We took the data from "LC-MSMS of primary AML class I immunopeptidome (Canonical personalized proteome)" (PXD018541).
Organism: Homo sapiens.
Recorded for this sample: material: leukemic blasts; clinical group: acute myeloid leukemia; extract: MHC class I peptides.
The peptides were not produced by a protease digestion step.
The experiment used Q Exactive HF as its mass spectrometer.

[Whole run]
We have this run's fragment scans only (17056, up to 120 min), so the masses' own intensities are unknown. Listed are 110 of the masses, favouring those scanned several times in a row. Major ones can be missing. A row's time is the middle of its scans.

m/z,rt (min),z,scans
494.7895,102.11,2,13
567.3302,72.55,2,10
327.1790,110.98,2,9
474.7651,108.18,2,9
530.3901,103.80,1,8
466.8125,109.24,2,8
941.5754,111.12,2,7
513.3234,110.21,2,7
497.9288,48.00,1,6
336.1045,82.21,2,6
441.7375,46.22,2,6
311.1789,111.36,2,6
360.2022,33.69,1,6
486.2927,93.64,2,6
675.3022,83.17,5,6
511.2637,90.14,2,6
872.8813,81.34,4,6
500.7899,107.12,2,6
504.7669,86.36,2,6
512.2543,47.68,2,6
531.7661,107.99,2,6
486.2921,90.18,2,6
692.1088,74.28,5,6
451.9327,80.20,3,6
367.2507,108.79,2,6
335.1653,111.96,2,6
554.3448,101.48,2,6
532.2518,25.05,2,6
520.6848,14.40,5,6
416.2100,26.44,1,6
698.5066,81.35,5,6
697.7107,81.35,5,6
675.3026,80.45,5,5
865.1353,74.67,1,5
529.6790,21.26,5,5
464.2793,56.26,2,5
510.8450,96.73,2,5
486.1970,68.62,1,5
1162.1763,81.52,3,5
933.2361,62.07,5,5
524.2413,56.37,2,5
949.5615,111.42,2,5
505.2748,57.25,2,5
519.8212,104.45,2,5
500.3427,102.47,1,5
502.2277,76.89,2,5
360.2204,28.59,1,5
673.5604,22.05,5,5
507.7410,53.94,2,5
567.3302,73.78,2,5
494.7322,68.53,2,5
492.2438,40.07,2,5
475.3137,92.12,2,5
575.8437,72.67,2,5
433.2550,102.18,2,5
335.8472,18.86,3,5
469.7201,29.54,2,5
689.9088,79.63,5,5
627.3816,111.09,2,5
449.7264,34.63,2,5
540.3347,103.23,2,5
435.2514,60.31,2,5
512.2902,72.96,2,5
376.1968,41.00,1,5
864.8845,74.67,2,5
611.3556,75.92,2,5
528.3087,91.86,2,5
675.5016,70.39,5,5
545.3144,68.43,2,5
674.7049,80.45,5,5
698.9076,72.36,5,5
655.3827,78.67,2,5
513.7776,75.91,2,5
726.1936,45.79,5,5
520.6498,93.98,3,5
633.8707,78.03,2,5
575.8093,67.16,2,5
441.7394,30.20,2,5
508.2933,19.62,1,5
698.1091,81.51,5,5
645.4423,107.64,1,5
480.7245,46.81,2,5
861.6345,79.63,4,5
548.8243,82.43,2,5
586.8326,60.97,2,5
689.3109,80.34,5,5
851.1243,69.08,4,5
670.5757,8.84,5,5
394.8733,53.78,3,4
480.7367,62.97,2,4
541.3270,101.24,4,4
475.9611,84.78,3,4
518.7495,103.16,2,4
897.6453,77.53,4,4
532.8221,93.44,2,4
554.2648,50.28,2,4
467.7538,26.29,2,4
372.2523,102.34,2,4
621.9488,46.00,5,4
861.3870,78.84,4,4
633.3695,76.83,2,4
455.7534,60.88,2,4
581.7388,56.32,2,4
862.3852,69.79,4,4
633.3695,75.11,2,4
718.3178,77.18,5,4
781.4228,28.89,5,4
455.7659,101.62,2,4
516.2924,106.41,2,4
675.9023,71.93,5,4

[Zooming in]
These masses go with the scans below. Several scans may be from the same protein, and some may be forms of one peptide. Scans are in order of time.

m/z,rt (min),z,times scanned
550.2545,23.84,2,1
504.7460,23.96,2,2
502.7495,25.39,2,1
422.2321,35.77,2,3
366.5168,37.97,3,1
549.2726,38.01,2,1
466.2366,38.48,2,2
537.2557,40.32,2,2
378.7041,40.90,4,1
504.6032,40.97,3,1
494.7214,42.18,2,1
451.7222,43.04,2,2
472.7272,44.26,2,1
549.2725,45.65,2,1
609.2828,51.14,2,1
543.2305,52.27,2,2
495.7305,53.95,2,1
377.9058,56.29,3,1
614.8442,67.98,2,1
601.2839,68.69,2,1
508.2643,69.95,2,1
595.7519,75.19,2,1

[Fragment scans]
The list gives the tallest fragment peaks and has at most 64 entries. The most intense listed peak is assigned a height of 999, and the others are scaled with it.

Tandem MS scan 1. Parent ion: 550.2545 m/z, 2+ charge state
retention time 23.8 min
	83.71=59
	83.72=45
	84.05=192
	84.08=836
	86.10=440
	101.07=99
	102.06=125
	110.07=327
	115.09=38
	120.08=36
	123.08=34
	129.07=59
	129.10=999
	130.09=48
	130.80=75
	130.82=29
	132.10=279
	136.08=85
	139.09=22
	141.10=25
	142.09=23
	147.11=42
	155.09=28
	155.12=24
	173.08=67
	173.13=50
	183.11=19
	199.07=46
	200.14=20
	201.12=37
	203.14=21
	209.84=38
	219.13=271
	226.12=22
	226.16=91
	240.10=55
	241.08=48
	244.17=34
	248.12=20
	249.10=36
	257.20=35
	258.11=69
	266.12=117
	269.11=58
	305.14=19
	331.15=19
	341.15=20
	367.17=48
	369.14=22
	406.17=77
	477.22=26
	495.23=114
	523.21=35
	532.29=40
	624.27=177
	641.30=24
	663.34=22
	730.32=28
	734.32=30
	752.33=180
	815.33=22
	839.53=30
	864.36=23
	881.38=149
Fragment ions: 132.10 is y1, 219.13 is y2, 266.12 is b2, 367.17 is b3, 495.23 is b4, 624.27 is b5, 752.33 is b6, 881.38 is b7, 201.12 is y2-H2O, 249.10 is b2-NH3, 477.22 is b4-H2O, 734.32 is b6-H2O, 864.36 is b7-NH3, 84.05 is Imm-E-H2O, 86.10 is Imm-L/I, 101.07 is Imm-Q, 102.06 is Imm-E, 110.07 is Imm-H
Best hit: HQTQEQESL (confidence 99%)
Protein: Microtubule-associated protein 1A (MAP1A, P78559)

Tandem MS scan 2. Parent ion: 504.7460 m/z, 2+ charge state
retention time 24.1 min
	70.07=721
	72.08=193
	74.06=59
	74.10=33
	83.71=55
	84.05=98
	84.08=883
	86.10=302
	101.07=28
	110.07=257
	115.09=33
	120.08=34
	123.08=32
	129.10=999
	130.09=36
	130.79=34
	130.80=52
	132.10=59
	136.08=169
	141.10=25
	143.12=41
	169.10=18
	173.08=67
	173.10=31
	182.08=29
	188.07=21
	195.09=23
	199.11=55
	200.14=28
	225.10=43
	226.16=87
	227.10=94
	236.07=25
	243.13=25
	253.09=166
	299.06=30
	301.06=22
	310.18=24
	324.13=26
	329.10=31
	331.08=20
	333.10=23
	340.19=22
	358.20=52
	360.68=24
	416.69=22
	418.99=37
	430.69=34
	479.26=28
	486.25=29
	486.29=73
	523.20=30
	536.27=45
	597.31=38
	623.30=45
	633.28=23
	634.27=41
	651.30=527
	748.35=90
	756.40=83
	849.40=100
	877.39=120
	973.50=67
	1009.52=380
Fragment ions: 132.10 is y1, 358.20 is y3, 756.40 is y7, 253.09 is b2, 324.13 is b3, 651.30 is b6, 748.35 is b7, 877.39 is b8, 243.13 is y2-H2O, 340.19 is y3-H2O, 633.28 is b6-H2O, 634.27 is b6-NH3, 430.69 is b8-NH3^2, 225.10 is a2, 623.30 is a6, 849.40 is a8, 70.07 is Imm-P, 84.05 is Imm-E-H2O, 86.10 is Imm-L/I, 110.07 is Imm-H
Best hit: DHARGNPEL (confidence 99%)
Protein: Hydroxyacylglutathione hydrolase-like protein (HAGHL, Q6PII5)

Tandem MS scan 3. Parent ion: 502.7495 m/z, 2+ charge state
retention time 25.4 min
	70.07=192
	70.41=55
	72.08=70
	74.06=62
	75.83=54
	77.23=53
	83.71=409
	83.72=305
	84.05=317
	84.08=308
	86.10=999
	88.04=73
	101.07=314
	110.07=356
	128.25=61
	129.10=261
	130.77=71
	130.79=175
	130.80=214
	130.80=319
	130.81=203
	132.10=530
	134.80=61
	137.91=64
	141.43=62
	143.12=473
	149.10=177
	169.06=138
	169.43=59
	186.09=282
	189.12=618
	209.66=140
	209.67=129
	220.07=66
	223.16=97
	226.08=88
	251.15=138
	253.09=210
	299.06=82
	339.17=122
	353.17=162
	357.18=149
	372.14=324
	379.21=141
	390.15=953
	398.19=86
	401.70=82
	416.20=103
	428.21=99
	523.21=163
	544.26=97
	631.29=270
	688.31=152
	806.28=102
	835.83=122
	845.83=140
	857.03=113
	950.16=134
Fragment ions: 132.10 is y1, 189.12 is y2, 253.09 is b2, 390.15 is b3, 631.29 is b5, 688.31 is b6, 357.18 is y4-NH3, 372.14 is b3-H2O, 88.04 is a1, 379.21 is int. HIQ, 84.05 is Imm-Q-NH3, 86.10 is Imm-L/I, 101.07 is Imm-Q, 110.07 is Imm-H
Best hit: DHHIQGQGL (confidence 99%)
Protein: Drebrin-like protein (DBNL, Q9UJU6)

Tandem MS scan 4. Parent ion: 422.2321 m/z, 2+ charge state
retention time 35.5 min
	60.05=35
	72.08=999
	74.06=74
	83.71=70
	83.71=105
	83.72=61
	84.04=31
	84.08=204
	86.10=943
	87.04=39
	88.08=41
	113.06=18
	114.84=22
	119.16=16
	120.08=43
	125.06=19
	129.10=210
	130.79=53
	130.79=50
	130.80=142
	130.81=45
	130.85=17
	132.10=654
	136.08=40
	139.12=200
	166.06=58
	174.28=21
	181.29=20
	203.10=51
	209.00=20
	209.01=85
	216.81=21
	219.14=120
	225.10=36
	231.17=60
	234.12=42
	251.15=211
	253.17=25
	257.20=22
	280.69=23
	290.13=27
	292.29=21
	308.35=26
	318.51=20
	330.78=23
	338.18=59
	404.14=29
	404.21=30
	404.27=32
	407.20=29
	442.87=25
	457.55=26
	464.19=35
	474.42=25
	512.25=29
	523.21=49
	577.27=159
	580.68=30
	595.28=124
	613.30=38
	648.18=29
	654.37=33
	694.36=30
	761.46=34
Fragment ions: 132.10 is y1, 231.17 is y2, 251.15 is b2, 338.18 is b3, 512.25 is b5, 613.30 is b6, 407.20 is b4-H2O, 595.28 is b6-H2O, 694.36 is b7-H2O, 225.10 is int. HS, 60.05 is Imm-S, 72.08 is Imm-V, 74.06 is Imm-T, 86.10 is Imm-L/I
Best hit: IHSSSTVL (confidence 99%)
Protein: Transcription factor Sp3 (SP3, Q02447)

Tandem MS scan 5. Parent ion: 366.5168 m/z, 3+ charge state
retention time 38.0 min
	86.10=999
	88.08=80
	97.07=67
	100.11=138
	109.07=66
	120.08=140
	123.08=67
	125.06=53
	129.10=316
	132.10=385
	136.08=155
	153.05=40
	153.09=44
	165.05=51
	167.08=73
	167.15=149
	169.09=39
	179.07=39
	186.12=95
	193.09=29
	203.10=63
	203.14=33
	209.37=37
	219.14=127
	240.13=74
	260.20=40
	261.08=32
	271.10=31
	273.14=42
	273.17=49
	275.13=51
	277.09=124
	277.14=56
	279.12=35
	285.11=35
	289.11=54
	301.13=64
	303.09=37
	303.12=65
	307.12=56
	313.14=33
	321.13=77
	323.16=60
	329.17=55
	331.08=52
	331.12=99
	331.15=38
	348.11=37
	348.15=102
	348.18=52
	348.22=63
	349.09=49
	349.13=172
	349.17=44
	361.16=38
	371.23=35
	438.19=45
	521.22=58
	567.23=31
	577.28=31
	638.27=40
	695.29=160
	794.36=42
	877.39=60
Fragment ions: 132.10 is y1, 203.14 is y2, 301.13 is b2, 438.19 is b3, 567.23 is b4, 638.27 is b5, 695.29 is b6, 348.15 is b6^2, 794.36 is b7, 877.39 is b8-H2O, 273.14 is a2, 86.10 is Imm-L/I, 136.08 is Imm-Y
Best hit: YHHEAGVTAL (confidence 99%)
Protein: Ankyrin repeat and LEM domain-containing protein 2 (ANKLE2, Q86XL3)

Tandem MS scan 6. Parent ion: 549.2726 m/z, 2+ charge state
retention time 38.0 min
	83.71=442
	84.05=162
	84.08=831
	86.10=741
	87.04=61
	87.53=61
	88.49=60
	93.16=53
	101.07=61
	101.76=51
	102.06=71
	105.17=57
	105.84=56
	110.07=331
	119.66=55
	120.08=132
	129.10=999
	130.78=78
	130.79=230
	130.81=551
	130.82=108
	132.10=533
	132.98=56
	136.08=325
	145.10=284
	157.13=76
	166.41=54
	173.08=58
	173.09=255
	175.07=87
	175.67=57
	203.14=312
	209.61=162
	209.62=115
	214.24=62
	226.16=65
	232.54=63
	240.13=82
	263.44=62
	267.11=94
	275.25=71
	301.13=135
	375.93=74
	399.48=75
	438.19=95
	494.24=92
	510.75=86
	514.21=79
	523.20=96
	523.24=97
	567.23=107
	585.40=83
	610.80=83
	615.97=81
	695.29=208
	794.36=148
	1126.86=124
The same neutral mass as scan 5, at another charge and at about the same time. The peaks in common include that scan's b2, b3, b4, b6, b7, y1 and y2.
Fragment ions: 132.10 is y1, 203.14 is y2, 301.13 is b2, 438.19 is b3, 567.23 is b4, 695.29 is b6, 794.36 is b7, 84.05 is Imm-E-H2O, 86.10 is Imm-L/I, 102.06 is Imm-E, 110.07 is Imm-H, 136.08 is Imm-Y
Best hit: YHHEAGVTAL (confidence 99%)
Protein: Ankyrin repeat and LEM domain-containing protein 2 (ANKLE2, Q86XL3)

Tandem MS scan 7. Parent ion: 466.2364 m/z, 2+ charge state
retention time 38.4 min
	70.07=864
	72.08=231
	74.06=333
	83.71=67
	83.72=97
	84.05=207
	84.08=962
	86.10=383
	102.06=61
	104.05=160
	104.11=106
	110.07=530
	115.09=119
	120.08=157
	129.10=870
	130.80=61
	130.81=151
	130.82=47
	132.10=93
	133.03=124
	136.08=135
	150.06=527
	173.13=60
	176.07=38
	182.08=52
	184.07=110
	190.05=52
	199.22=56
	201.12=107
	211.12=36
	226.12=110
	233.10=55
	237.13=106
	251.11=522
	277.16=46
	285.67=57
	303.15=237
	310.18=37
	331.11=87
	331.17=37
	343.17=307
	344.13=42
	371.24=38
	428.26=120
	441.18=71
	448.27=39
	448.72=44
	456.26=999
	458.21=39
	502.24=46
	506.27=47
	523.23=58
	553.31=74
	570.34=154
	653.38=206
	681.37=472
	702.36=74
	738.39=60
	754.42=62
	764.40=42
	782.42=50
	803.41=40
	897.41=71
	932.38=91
Fragment ions: 150.06 is y1, 251.11 is y2, 343.17 is b3, 456.26 is b4, 553.31 is b5, 277.16 is b5^2, 681.37 is b6, 782.42 is b7, 233.10 is y2-H2O, 458.21 is y4-H2O, 211.12 is b2-NH3, 764.40 is b7-H2O, 428.26 is a4, 653.38 is a6, 754.42 is a7, 226.12 is int. PQ, 70.07 is Imm-P, 74.06 is Imm-T, 84.05 is Imm-Q-NH3, 86.10 is Imm-L/I, 104.05 is Imm-M
Best hit: ARDLPQTM (confidence 98%)
Protein: Polyadenylate-binding protein-interacting protein 2 (PAIP2, Q9BPZ3)

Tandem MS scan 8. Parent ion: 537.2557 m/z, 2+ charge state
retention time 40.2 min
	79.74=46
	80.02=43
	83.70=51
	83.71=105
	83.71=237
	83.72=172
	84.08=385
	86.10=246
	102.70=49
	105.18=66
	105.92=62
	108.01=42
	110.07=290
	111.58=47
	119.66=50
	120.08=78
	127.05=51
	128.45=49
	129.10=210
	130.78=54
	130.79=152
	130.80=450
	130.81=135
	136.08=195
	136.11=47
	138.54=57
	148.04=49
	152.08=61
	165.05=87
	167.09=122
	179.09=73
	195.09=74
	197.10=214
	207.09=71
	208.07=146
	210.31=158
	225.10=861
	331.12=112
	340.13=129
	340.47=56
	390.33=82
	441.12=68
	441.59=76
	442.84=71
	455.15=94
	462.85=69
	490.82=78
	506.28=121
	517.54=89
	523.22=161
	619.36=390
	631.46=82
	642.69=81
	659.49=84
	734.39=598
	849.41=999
Fragment ions: 506.28 is y4, 619.36 is y5, 734.39 is y6, 849.41 is y7, 225.10 is b2, 340.13 is b3, 455.15 is b4, 207.09 is b2-H2O, 197.10 is a2, 86.10 is Imm-L/I, 110.07 is Imm-H
Best hit: SHDDIVTRM (confidence 99%)
Protein: Histone acetyltransferase KAT5 (KAT5, Q92993)

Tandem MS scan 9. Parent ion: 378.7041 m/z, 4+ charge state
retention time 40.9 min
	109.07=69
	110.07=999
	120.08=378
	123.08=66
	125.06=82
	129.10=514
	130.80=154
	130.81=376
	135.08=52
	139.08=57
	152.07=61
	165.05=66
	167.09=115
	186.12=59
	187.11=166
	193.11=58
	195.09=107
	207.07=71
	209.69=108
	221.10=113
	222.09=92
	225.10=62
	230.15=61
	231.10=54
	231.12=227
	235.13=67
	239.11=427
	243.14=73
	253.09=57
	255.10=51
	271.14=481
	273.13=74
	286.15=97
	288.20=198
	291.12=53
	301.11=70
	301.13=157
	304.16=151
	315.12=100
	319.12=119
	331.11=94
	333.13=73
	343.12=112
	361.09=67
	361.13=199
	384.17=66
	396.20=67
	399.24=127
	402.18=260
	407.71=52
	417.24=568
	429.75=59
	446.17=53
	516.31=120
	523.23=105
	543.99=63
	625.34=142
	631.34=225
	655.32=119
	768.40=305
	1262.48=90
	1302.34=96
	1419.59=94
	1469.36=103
Fragment ions: 288.20 is y2, 417.24 is y3, 516.31 is y4, 631.34 is y5, 768.40 is y6, 239.11 is b2, 402.18 is b3, 399.24 is y3-H2O, 221.10 is b2-H2O, 384.17 is b3-H2O, 110.07 is Imm-H
Best hit: THYLTKHDVERL (confidence 99%)
Protein: Dolichyl-diphosphooligosaccharide--protein glycosyltransferase subunit 2 (RPN2, P04844)

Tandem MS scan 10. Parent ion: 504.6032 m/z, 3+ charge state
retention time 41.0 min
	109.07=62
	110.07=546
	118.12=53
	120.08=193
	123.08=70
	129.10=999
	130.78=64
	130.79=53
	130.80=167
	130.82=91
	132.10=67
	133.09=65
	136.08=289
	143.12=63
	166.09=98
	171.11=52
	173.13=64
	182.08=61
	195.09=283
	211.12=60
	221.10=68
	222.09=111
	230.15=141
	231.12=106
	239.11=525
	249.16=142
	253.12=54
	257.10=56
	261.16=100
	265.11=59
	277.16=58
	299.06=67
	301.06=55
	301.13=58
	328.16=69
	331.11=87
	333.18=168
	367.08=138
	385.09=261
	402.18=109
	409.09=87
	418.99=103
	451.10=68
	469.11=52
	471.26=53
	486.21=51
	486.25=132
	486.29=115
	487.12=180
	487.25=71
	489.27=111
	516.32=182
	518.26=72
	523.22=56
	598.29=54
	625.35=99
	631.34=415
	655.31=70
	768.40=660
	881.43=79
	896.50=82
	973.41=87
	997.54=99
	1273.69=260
Same neutral mass as scan 9, at another charge and at about the same time. The peaks in common include that scan's b2, b3, y4, y5 and y6.
Fragment ions: 132.10 is y1, 516.32 is y4, 631.34 is y5, 768.40 is y6, 896.50 is y7, 997.54 is y8, 1273.69 is y10, 239.11 is b2, 402.18 is b3, 221.10 is b2-H2O, 211.12 is a2, 110.07 is Imm-H, 136.08 is Imm-Y
Best hit: THYLTKHDVERL (confidence 99%)
Protein: Dolichyl-diphosphooligosaccharide--protein glycosyltransferase subunit 2 (RPN2, P04844)

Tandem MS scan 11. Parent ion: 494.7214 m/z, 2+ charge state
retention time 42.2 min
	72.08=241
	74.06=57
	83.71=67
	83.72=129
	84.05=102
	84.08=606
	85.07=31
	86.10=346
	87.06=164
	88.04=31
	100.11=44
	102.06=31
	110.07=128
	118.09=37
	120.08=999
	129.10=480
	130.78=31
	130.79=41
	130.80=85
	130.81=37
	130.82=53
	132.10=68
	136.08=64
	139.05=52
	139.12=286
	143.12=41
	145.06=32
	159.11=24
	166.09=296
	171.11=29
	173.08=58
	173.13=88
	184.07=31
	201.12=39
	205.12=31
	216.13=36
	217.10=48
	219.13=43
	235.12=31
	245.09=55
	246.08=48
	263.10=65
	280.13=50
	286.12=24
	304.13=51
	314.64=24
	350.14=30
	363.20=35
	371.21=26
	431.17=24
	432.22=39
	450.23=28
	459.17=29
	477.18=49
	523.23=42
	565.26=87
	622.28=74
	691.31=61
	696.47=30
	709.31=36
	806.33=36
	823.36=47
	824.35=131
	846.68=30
Fragment ions: 166.09 is y1, 280.13 is y2, 216.13 is b2, 363.20 is b3, 450.23 is b4, 565.26 is b5, 622.28 is b6, 709.31 is b7, 823.36 is b8, 263.10 is y2-NH3, 350.14 is y3-NH3, 432.22 is b4-H2O, 691.31 is b7-H2O, 806.33 is b8-NH3, 84.08 is Imm-K-NH3, 87.06 is Imm-N, 88.04 is Imm-D, 120.08 is Imm-F
Best hit: KSFSDGSNF (confidence 99%)
Protein: Zinc finger and SCAN domain-containing protein 2 (ZSCAN2, Q7Z7L9)

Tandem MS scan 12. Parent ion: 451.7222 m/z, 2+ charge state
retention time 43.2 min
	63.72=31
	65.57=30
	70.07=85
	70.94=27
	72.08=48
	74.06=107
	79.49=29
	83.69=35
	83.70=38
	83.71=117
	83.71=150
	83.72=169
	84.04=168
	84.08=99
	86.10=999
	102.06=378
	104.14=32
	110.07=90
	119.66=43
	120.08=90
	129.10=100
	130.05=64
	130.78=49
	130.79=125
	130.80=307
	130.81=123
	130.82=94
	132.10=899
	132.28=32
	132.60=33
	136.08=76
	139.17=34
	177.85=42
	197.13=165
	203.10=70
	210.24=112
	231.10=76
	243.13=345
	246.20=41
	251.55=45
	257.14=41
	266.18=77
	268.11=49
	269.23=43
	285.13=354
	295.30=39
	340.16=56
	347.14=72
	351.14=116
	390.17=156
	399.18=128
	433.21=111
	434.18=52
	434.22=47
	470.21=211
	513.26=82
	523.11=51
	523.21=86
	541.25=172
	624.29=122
Fragment ions: 132.10 is y1, 285.13 is b2, 399.18 is b3, 470.21 is b4, 541.25 is b5, 243.13 is y2-H2O, 624.29 is b6-H2O, 257.14 is a2, 513.26 is a5, 203.10 is int. TE-CO, 231.10 is int. TE, 74.06 is Imm-T, 84.04 is Imm-E-H2O, 86.10 is Imm-L/I, 102.06 is Imm-E, 110.07 is Imm-H, 120.08 is Imm-F
Best hit: FHNAATEL (confidence 98%)
Protein: Zinc finger MIZ domain-containing protein 1 (ZMIZ1, Q9ULJ6)

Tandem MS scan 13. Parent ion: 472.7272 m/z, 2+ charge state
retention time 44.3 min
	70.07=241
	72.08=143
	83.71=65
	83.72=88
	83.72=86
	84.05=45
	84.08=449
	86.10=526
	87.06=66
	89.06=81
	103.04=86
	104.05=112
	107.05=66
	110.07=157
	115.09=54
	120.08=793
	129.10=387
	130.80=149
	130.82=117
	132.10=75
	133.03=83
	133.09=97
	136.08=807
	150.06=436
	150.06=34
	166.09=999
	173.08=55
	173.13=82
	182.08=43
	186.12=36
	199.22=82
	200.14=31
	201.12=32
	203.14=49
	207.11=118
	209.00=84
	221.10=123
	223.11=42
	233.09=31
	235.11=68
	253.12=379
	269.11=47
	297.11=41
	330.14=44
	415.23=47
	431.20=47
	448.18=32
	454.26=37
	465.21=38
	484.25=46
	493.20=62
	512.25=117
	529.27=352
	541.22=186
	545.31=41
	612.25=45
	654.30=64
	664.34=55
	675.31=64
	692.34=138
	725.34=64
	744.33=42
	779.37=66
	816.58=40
Fragment ions: 166.09 is y1, 253.12 is y2, 200.14 is b2, 415.23 is b5, 529.27 is b6, 692.34 is b7, 779.37 is b8, 235.11 is y2-H2O, 512.25 is b6-NH3, 675.31 is b7-NH3, 664.34 is a7, 330.14 is int. SGAN, 84.08 is Imm-K-NH3, 87.06 is Imm-N, 120.08 is Imm-F, 136.08 is Imm-Y
Best hit: KASGANYSF (confidence 99%)
Protein: Drebrin-like protein (DBNL, Q9UJU6)

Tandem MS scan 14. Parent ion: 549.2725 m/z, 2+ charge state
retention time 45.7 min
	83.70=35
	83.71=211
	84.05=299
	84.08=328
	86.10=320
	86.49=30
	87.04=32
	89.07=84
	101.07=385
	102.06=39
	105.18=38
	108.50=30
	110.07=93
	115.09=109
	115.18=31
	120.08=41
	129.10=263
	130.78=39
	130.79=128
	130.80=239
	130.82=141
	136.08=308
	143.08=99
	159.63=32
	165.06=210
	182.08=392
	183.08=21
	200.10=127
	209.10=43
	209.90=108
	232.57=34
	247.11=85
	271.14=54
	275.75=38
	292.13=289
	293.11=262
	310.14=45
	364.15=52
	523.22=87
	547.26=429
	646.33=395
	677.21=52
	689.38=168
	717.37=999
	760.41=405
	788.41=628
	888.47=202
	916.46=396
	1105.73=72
Fragment ions: 182.08 is y1, 310.14 is y2, 547.26 is b4, 646.33 is b5, 717.37 is b6, 788.41 is b7, 916.46 is b8, 292.13 is y2-H2O, 293.11 is y2-NH3, 364.15 is y3-NH3, 689.38 is a6, 760.41 is a7, 888.47 is a8, 115.09 is int. AA-CO, 143.08 is int. AA, 200.10 is int. AQ, 271.14 is int. AAQ, 84.05 is Imm-E-H2O, 101.07 is Imm-Q, 102.06 is Imm-E, 120.08 is Imm-F, 136.08 is Imm-Y
Best hit: RFNEVAAQY (confidence 99%)
Protein: Peptidyl-prolyl cis-trans isomerase NIMA-interacting 4 (PIN4, Q9Y237)

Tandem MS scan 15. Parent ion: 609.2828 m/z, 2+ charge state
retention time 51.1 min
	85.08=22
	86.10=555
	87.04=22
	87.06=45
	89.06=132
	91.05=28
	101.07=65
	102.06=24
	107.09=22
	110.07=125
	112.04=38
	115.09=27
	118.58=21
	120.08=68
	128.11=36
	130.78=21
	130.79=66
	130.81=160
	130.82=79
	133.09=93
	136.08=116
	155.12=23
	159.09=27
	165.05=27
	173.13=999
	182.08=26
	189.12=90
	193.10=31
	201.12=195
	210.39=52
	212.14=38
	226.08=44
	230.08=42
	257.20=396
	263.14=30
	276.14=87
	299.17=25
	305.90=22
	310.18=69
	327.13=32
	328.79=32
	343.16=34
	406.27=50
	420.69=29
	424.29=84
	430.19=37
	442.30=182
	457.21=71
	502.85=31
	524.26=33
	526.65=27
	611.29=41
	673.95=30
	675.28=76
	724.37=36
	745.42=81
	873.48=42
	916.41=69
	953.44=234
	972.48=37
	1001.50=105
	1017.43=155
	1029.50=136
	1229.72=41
Fragment ions: 182.08 is y1, 310.18 is y2, 457.21 is y3, 675.28 is y5, 1017.43 is y8, 201.12 is b2, 430.19 is b4, 524.26 is y4-CH4SO, 611.29 is y5-CH4SO, 724.37 is y6-CH4SO, 953.44 is y8-CH4SO, 972.48 is b9-CH4SO, 173.13 is a2, 230.08 is int. ND, 276.14 is int. M[Oxidation]K, 343.16 is int. NDL, 86.10 is Imm-L/I, 87.06 is Imm-N, 136.08 is Imm-Y
Best hit: TVNDLSMM[Oxidation]KY (confidence 95%)
Protein: Carnosine N-methyltransferase (CARNMT1, Q8N4J0)

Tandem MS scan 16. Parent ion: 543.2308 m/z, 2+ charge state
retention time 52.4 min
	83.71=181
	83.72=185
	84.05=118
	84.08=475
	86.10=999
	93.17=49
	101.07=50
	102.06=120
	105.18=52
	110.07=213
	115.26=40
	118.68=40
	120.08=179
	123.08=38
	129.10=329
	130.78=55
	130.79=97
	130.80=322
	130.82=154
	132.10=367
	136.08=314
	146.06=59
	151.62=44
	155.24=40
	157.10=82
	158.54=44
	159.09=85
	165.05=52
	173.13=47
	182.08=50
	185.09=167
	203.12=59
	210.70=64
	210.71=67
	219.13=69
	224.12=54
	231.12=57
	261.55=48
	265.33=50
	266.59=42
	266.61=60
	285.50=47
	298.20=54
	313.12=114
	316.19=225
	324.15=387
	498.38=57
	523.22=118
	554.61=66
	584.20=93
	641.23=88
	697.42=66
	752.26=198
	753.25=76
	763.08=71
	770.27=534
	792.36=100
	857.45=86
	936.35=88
Fragment ions: 132.10 is y1, 219.13 is y2, 316.19 is y3, 324.15 is b2, 641.23 is b5, 770.27 is b6, 752.26 is b6-H2O, 936.35 is b8-H2O, 157.10 is int. PS-CO, 185.09 is int. PS, 84.05 is Imm-E-H2O, 86.10 is Imm-L/I, 102.06 is Imm-E, 110.07 is Imm-H, 159.09 is Imm-W
Best hit: WHSDDEPSL (confidence 99%)
Protein: Alpha-ketoglutarate-dependent dioxygenase alkB homolog 3 (ALKBH3, Q96Q83)

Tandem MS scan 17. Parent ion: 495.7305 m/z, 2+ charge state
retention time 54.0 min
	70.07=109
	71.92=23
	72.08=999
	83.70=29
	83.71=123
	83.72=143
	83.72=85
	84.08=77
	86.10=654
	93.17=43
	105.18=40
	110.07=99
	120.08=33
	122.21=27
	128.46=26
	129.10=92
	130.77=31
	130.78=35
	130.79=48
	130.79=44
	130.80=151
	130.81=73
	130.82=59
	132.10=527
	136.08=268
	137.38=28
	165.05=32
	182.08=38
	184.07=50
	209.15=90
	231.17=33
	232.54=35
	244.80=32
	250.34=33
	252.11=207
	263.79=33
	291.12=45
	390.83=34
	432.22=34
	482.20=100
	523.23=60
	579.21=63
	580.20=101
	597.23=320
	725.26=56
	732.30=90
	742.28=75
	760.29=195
Fragment ions: 132.10 is y1, 231.17 is y2, 252.11 is b2, 482.20 is b4, 597.23 is b5, 760.29 is b6, 579.21 is b5-H2O, 580.20 is b5-NH3, 742.28 is b6-H2O, 732.30 is a6, 72.08 is Imm-V, 86.10 is Imm-L/I, 110.07 is Imm-H, 136.08 is Imm-Y
Best hit: NHTEDYVL (confidence 99%)
Protein: Cleavage stimulation factor subunit 1 (CSTF1, Q05048)

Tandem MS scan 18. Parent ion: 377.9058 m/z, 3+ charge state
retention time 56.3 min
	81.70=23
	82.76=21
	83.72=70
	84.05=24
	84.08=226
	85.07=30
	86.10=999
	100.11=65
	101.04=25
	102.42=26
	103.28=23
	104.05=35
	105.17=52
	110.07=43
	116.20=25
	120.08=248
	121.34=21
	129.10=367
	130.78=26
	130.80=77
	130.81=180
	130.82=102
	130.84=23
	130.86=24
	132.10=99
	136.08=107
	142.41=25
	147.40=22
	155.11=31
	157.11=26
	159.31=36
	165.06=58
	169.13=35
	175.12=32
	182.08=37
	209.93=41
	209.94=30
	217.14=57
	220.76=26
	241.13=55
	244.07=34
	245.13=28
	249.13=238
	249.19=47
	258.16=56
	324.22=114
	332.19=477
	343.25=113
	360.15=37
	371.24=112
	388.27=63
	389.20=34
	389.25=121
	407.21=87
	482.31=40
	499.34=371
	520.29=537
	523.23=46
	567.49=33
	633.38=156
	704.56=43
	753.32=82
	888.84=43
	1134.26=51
Fragment ions: 132.10 is y1, 389.25 is y3, 520.29 is y4, 633.38 is y5, 258.16 is b2, 371.24 is b3, 499.34 is b4, 241.13 is b2-NH3, 482.31 is b4-NH3, 343.25 is a3, 217.14 is int. IM-CO, 245.13 is int. IM, 389.20 is int. MTR, 84.08 is Imm-K-NH3, 86.10 is Imm-L/I, 104.05 is Imm-M
Best hit: RTLKIMTRL (confidence 99%)
Protein: Rho guanine nucleotide exchange factor 2 (ARHGEF2, Q92974)

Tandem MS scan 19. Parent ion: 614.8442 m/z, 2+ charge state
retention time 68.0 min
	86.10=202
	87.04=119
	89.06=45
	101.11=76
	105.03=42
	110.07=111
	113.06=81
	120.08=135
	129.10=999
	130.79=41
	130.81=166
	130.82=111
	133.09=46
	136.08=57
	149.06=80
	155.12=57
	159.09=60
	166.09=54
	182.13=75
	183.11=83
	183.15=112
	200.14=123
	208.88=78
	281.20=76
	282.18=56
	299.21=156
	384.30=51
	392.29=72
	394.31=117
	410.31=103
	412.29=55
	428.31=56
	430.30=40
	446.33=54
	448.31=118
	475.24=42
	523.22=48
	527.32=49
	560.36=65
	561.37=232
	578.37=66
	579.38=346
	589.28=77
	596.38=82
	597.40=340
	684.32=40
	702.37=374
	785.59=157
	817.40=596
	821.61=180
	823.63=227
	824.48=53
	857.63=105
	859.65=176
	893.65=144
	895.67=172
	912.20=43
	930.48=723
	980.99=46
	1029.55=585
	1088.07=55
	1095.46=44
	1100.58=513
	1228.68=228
Fragment ions: 475.24 is y3, 589.28 is y4, 702.37 is y5, 817.40 is y6, 930.48 is y7, 1029.55 is y8, 1100.58 is y9, 200.14 is b2, 299.21 is b3, 412.29 is b4, 527.32 is b5, 182.13 is b2-H2O, 183.11 is b2-NH3, 281.20 is b3-H2O, 282.18 is b3-NH3, 101.11 is a1, 384.30 is a4, 1228.68 is prec, 86.10 is Imm-L/I, 159.09 is Imm-W
Best hit: KAVIDLNNRW (confidence 99%)
Protein: Splicing factor U2AF 35 kDa subunit (U2AF1, Q01081)

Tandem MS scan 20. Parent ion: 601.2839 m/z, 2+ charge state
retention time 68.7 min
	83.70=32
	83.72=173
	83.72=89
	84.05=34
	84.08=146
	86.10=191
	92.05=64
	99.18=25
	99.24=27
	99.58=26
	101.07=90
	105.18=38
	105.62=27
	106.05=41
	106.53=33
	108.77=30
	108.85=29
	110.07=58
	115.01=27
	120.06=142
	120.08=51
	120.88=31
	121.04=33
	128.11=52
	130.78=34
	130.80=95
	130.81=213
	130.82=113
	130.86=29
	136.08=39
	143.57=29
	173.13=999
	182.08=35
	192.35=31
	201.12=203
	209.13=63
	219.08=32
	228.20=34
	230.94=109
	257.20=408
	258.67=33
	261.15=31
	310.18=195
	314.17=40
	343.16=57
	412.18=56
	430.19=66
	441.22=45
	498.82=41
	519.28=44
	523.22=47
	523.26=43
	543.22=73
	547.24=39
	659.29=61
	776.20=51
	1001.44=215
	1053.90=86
Relative to scan 15, the neutral mass is about 16.00 Da lighter. The peaks in common include scan 15's b2, b4, y1 and y2. Shifted by that mass: that scan's y3 to 441.22, y5 to 659.29, y8 to 1001.44.
Fragment ions: 182.08 is y1, 310.18 is y2, 441.22 is y3, 659.29 is y5, 1001.44 is y8, 201.12 is b2, 430.19 is b4, 412.18 is b4-H2O, 173.13 is a2, 219.08 is int. SM, 343.16 is int. NDL, 84.08 is Imm-K-NH3, 86.10 is Imm-L/I, 136.08 is Imm-Y
Best hit: TVNDLSMMKY (confidence 99%)
Protein: Carnosine N-methyltransferase (CARNMT1, Q8N4J0)

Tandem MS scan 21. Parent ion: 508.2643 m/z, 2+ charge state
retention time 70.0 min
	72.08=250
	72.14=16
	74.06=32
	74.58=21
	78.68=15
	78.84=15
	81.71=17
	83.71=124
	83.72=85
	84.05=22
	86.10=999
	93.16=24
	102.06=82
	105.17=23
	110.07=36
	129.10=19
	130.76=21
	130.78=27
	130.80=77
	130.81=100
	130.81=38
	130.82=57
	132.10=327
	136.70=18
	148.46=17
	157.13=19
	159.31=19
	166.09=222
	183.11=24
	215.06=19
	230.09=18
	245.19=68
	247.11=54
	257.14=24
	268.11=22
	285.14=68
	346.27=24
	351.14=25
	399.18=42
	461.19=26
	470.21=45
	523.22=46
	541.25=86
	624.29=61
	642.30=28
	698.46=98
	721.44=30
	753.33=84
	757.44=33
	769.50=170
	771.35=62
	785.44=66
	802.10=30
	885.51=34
Compared with scan 12, the neutral mass is about 113.08 Da heavier. The peaks in common include scan 12's b2, b3, b4, b5 and y1.
Fragment ions: 132.10 is y1, 245.19 is y2, 285.14 is b2, 399.18 is b3, 470.21 is b4, 541.25 is b5, 642.30 is b6, 771.35 is b7, 624.29 is b6-H2O, 753.33 is b7-H2O, 257.14 is a2, 74.06 is Imm-T, 84.05 is Imm-E-H2O, 86.10 is Imm-L/I, 102.06 is Imm-E, 110.07 is Imm-H
Best hit: FHNAATELL (confidence 99%)
Protein: Zinc finger MIZ domain-containing protein 1 (ZMIZ1, Q9ULJ6)

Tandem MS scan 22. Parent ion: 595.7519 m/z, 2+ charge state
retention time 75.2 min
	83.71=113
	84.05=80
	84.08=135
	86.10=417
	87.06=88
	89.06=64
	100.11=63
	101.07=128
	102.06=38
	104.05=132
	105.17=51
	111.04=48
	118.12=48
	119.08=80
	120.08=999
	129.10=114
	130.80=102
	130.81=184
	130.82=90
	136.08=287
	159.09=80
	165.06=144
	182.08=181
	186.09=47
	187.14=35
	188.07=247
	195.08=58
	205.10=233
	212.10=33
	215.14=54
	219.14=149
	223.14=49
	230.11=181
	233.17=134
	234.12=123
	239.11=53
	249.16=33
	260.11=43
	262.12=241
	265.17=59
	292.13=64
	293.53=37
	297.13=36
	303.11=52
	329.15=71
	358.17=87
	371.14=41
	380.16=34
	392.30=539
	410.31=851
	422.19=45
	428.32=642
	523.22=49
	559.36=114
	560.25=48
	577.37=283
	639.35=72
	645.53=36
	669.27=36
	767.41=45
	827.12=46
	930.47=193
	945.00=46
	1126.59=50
Fragment ions: 182.08 is y1, 329.15 is y2, 230.11 is b2, 358.17 is b3, 560.25 is b5, 212.10 is b2-H2O, 260.11 is int. MAG, 303.11 is int. GMN, 84.05 is Imm-Q-NH3, 87.06 is Imm-N, 101.07 is Imm-Q, 104.05 is Imm-M, 120.08 is Imm-F, 136.08 is Imm-Y
Best hit: TQQMAGMNFY (confidence 99%)
Protein: Stromal membrane-associated protein 2 (SMAP2, Q8WU79)

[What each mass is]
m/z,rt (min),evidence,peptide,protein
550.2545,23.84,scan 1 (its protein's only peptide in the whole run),HQTQEQESL,MAP1A (rests on one peptide)
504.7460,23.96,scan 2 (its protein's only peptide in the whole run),DHARGNPEL,HAGHL (rests on one peptide)
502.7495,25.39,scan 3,DHHIQGQGL,DBNL
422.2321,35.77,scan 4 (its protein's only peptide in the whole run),IHSSSTVL,SP3 (rests on one peptide)
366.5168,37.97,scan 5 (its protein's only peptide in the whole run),YHHEAGVTAL,ANKLE2 (rests on one peptide)
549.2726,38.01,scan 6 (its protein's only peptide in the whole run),YHHEAGVTAL,ANKLE2 (rests on one peptide)
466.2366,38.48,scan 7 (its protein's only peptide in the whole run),ARDLPQTM,PAIP2 (rests on one peptide)
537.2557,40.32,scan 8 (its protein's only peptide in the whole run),SHDDIVTRM,KAT5 (rests on one peptide)
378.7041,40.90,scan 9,THYLTKHDVERL,RPN2
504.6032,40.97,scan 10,THYLTKHDVERL,RPN2
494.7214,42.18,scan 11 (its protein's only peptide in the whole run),KSFSDGSNF,ZSCAN2 (rests on one peptide)
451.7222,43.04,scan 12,FHNAATEL,ZMIZ1
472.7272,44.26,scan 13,KASGANYSF,DBNL
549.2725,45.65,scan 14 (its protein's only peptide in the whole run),RFNEVAAQY,PIN4 (rests on one peptide)
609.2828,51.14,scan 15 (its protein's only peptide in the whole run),TVNDLSMM[Oxidation]KY,CARNMT1 (rests on one peptide)
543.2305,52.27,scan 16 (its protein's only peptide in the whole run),WHSDDEPSL,ALKBH3 (rests on one peptide)
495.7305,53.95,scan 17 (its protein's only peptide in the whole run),NHTEDYVL,CSTF1 (rests on one peptide)
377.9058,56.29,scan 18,RTLKIMTRL,ARHGEF2
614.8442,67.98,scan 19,KAVIDLNNRW,U2AF1
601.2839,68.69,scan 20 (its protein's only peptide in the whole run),TVNDLSMMKY,CARNMT1 (rests on one peptide)
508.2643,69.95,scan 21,FHNAATELL,ZMIZ1
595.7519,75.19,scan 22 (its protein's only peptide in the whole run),TQQMAGMNFY,SMAP2 (rests on one peptide)

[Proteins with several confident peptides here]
- Scans 3 and 13: 2 peptides of Drebrin-like protein (DBNL, Q9UJU6). These scans cover residues 134-142 and 361-369 of its 430 residues.
- Scans 12 and 21: 2 peptides of Zinc finger MIZ domain-containing protein 1 (ZMIZ1, Q9ULJ6). These scans cover residues 28-36 of its 1067 residues.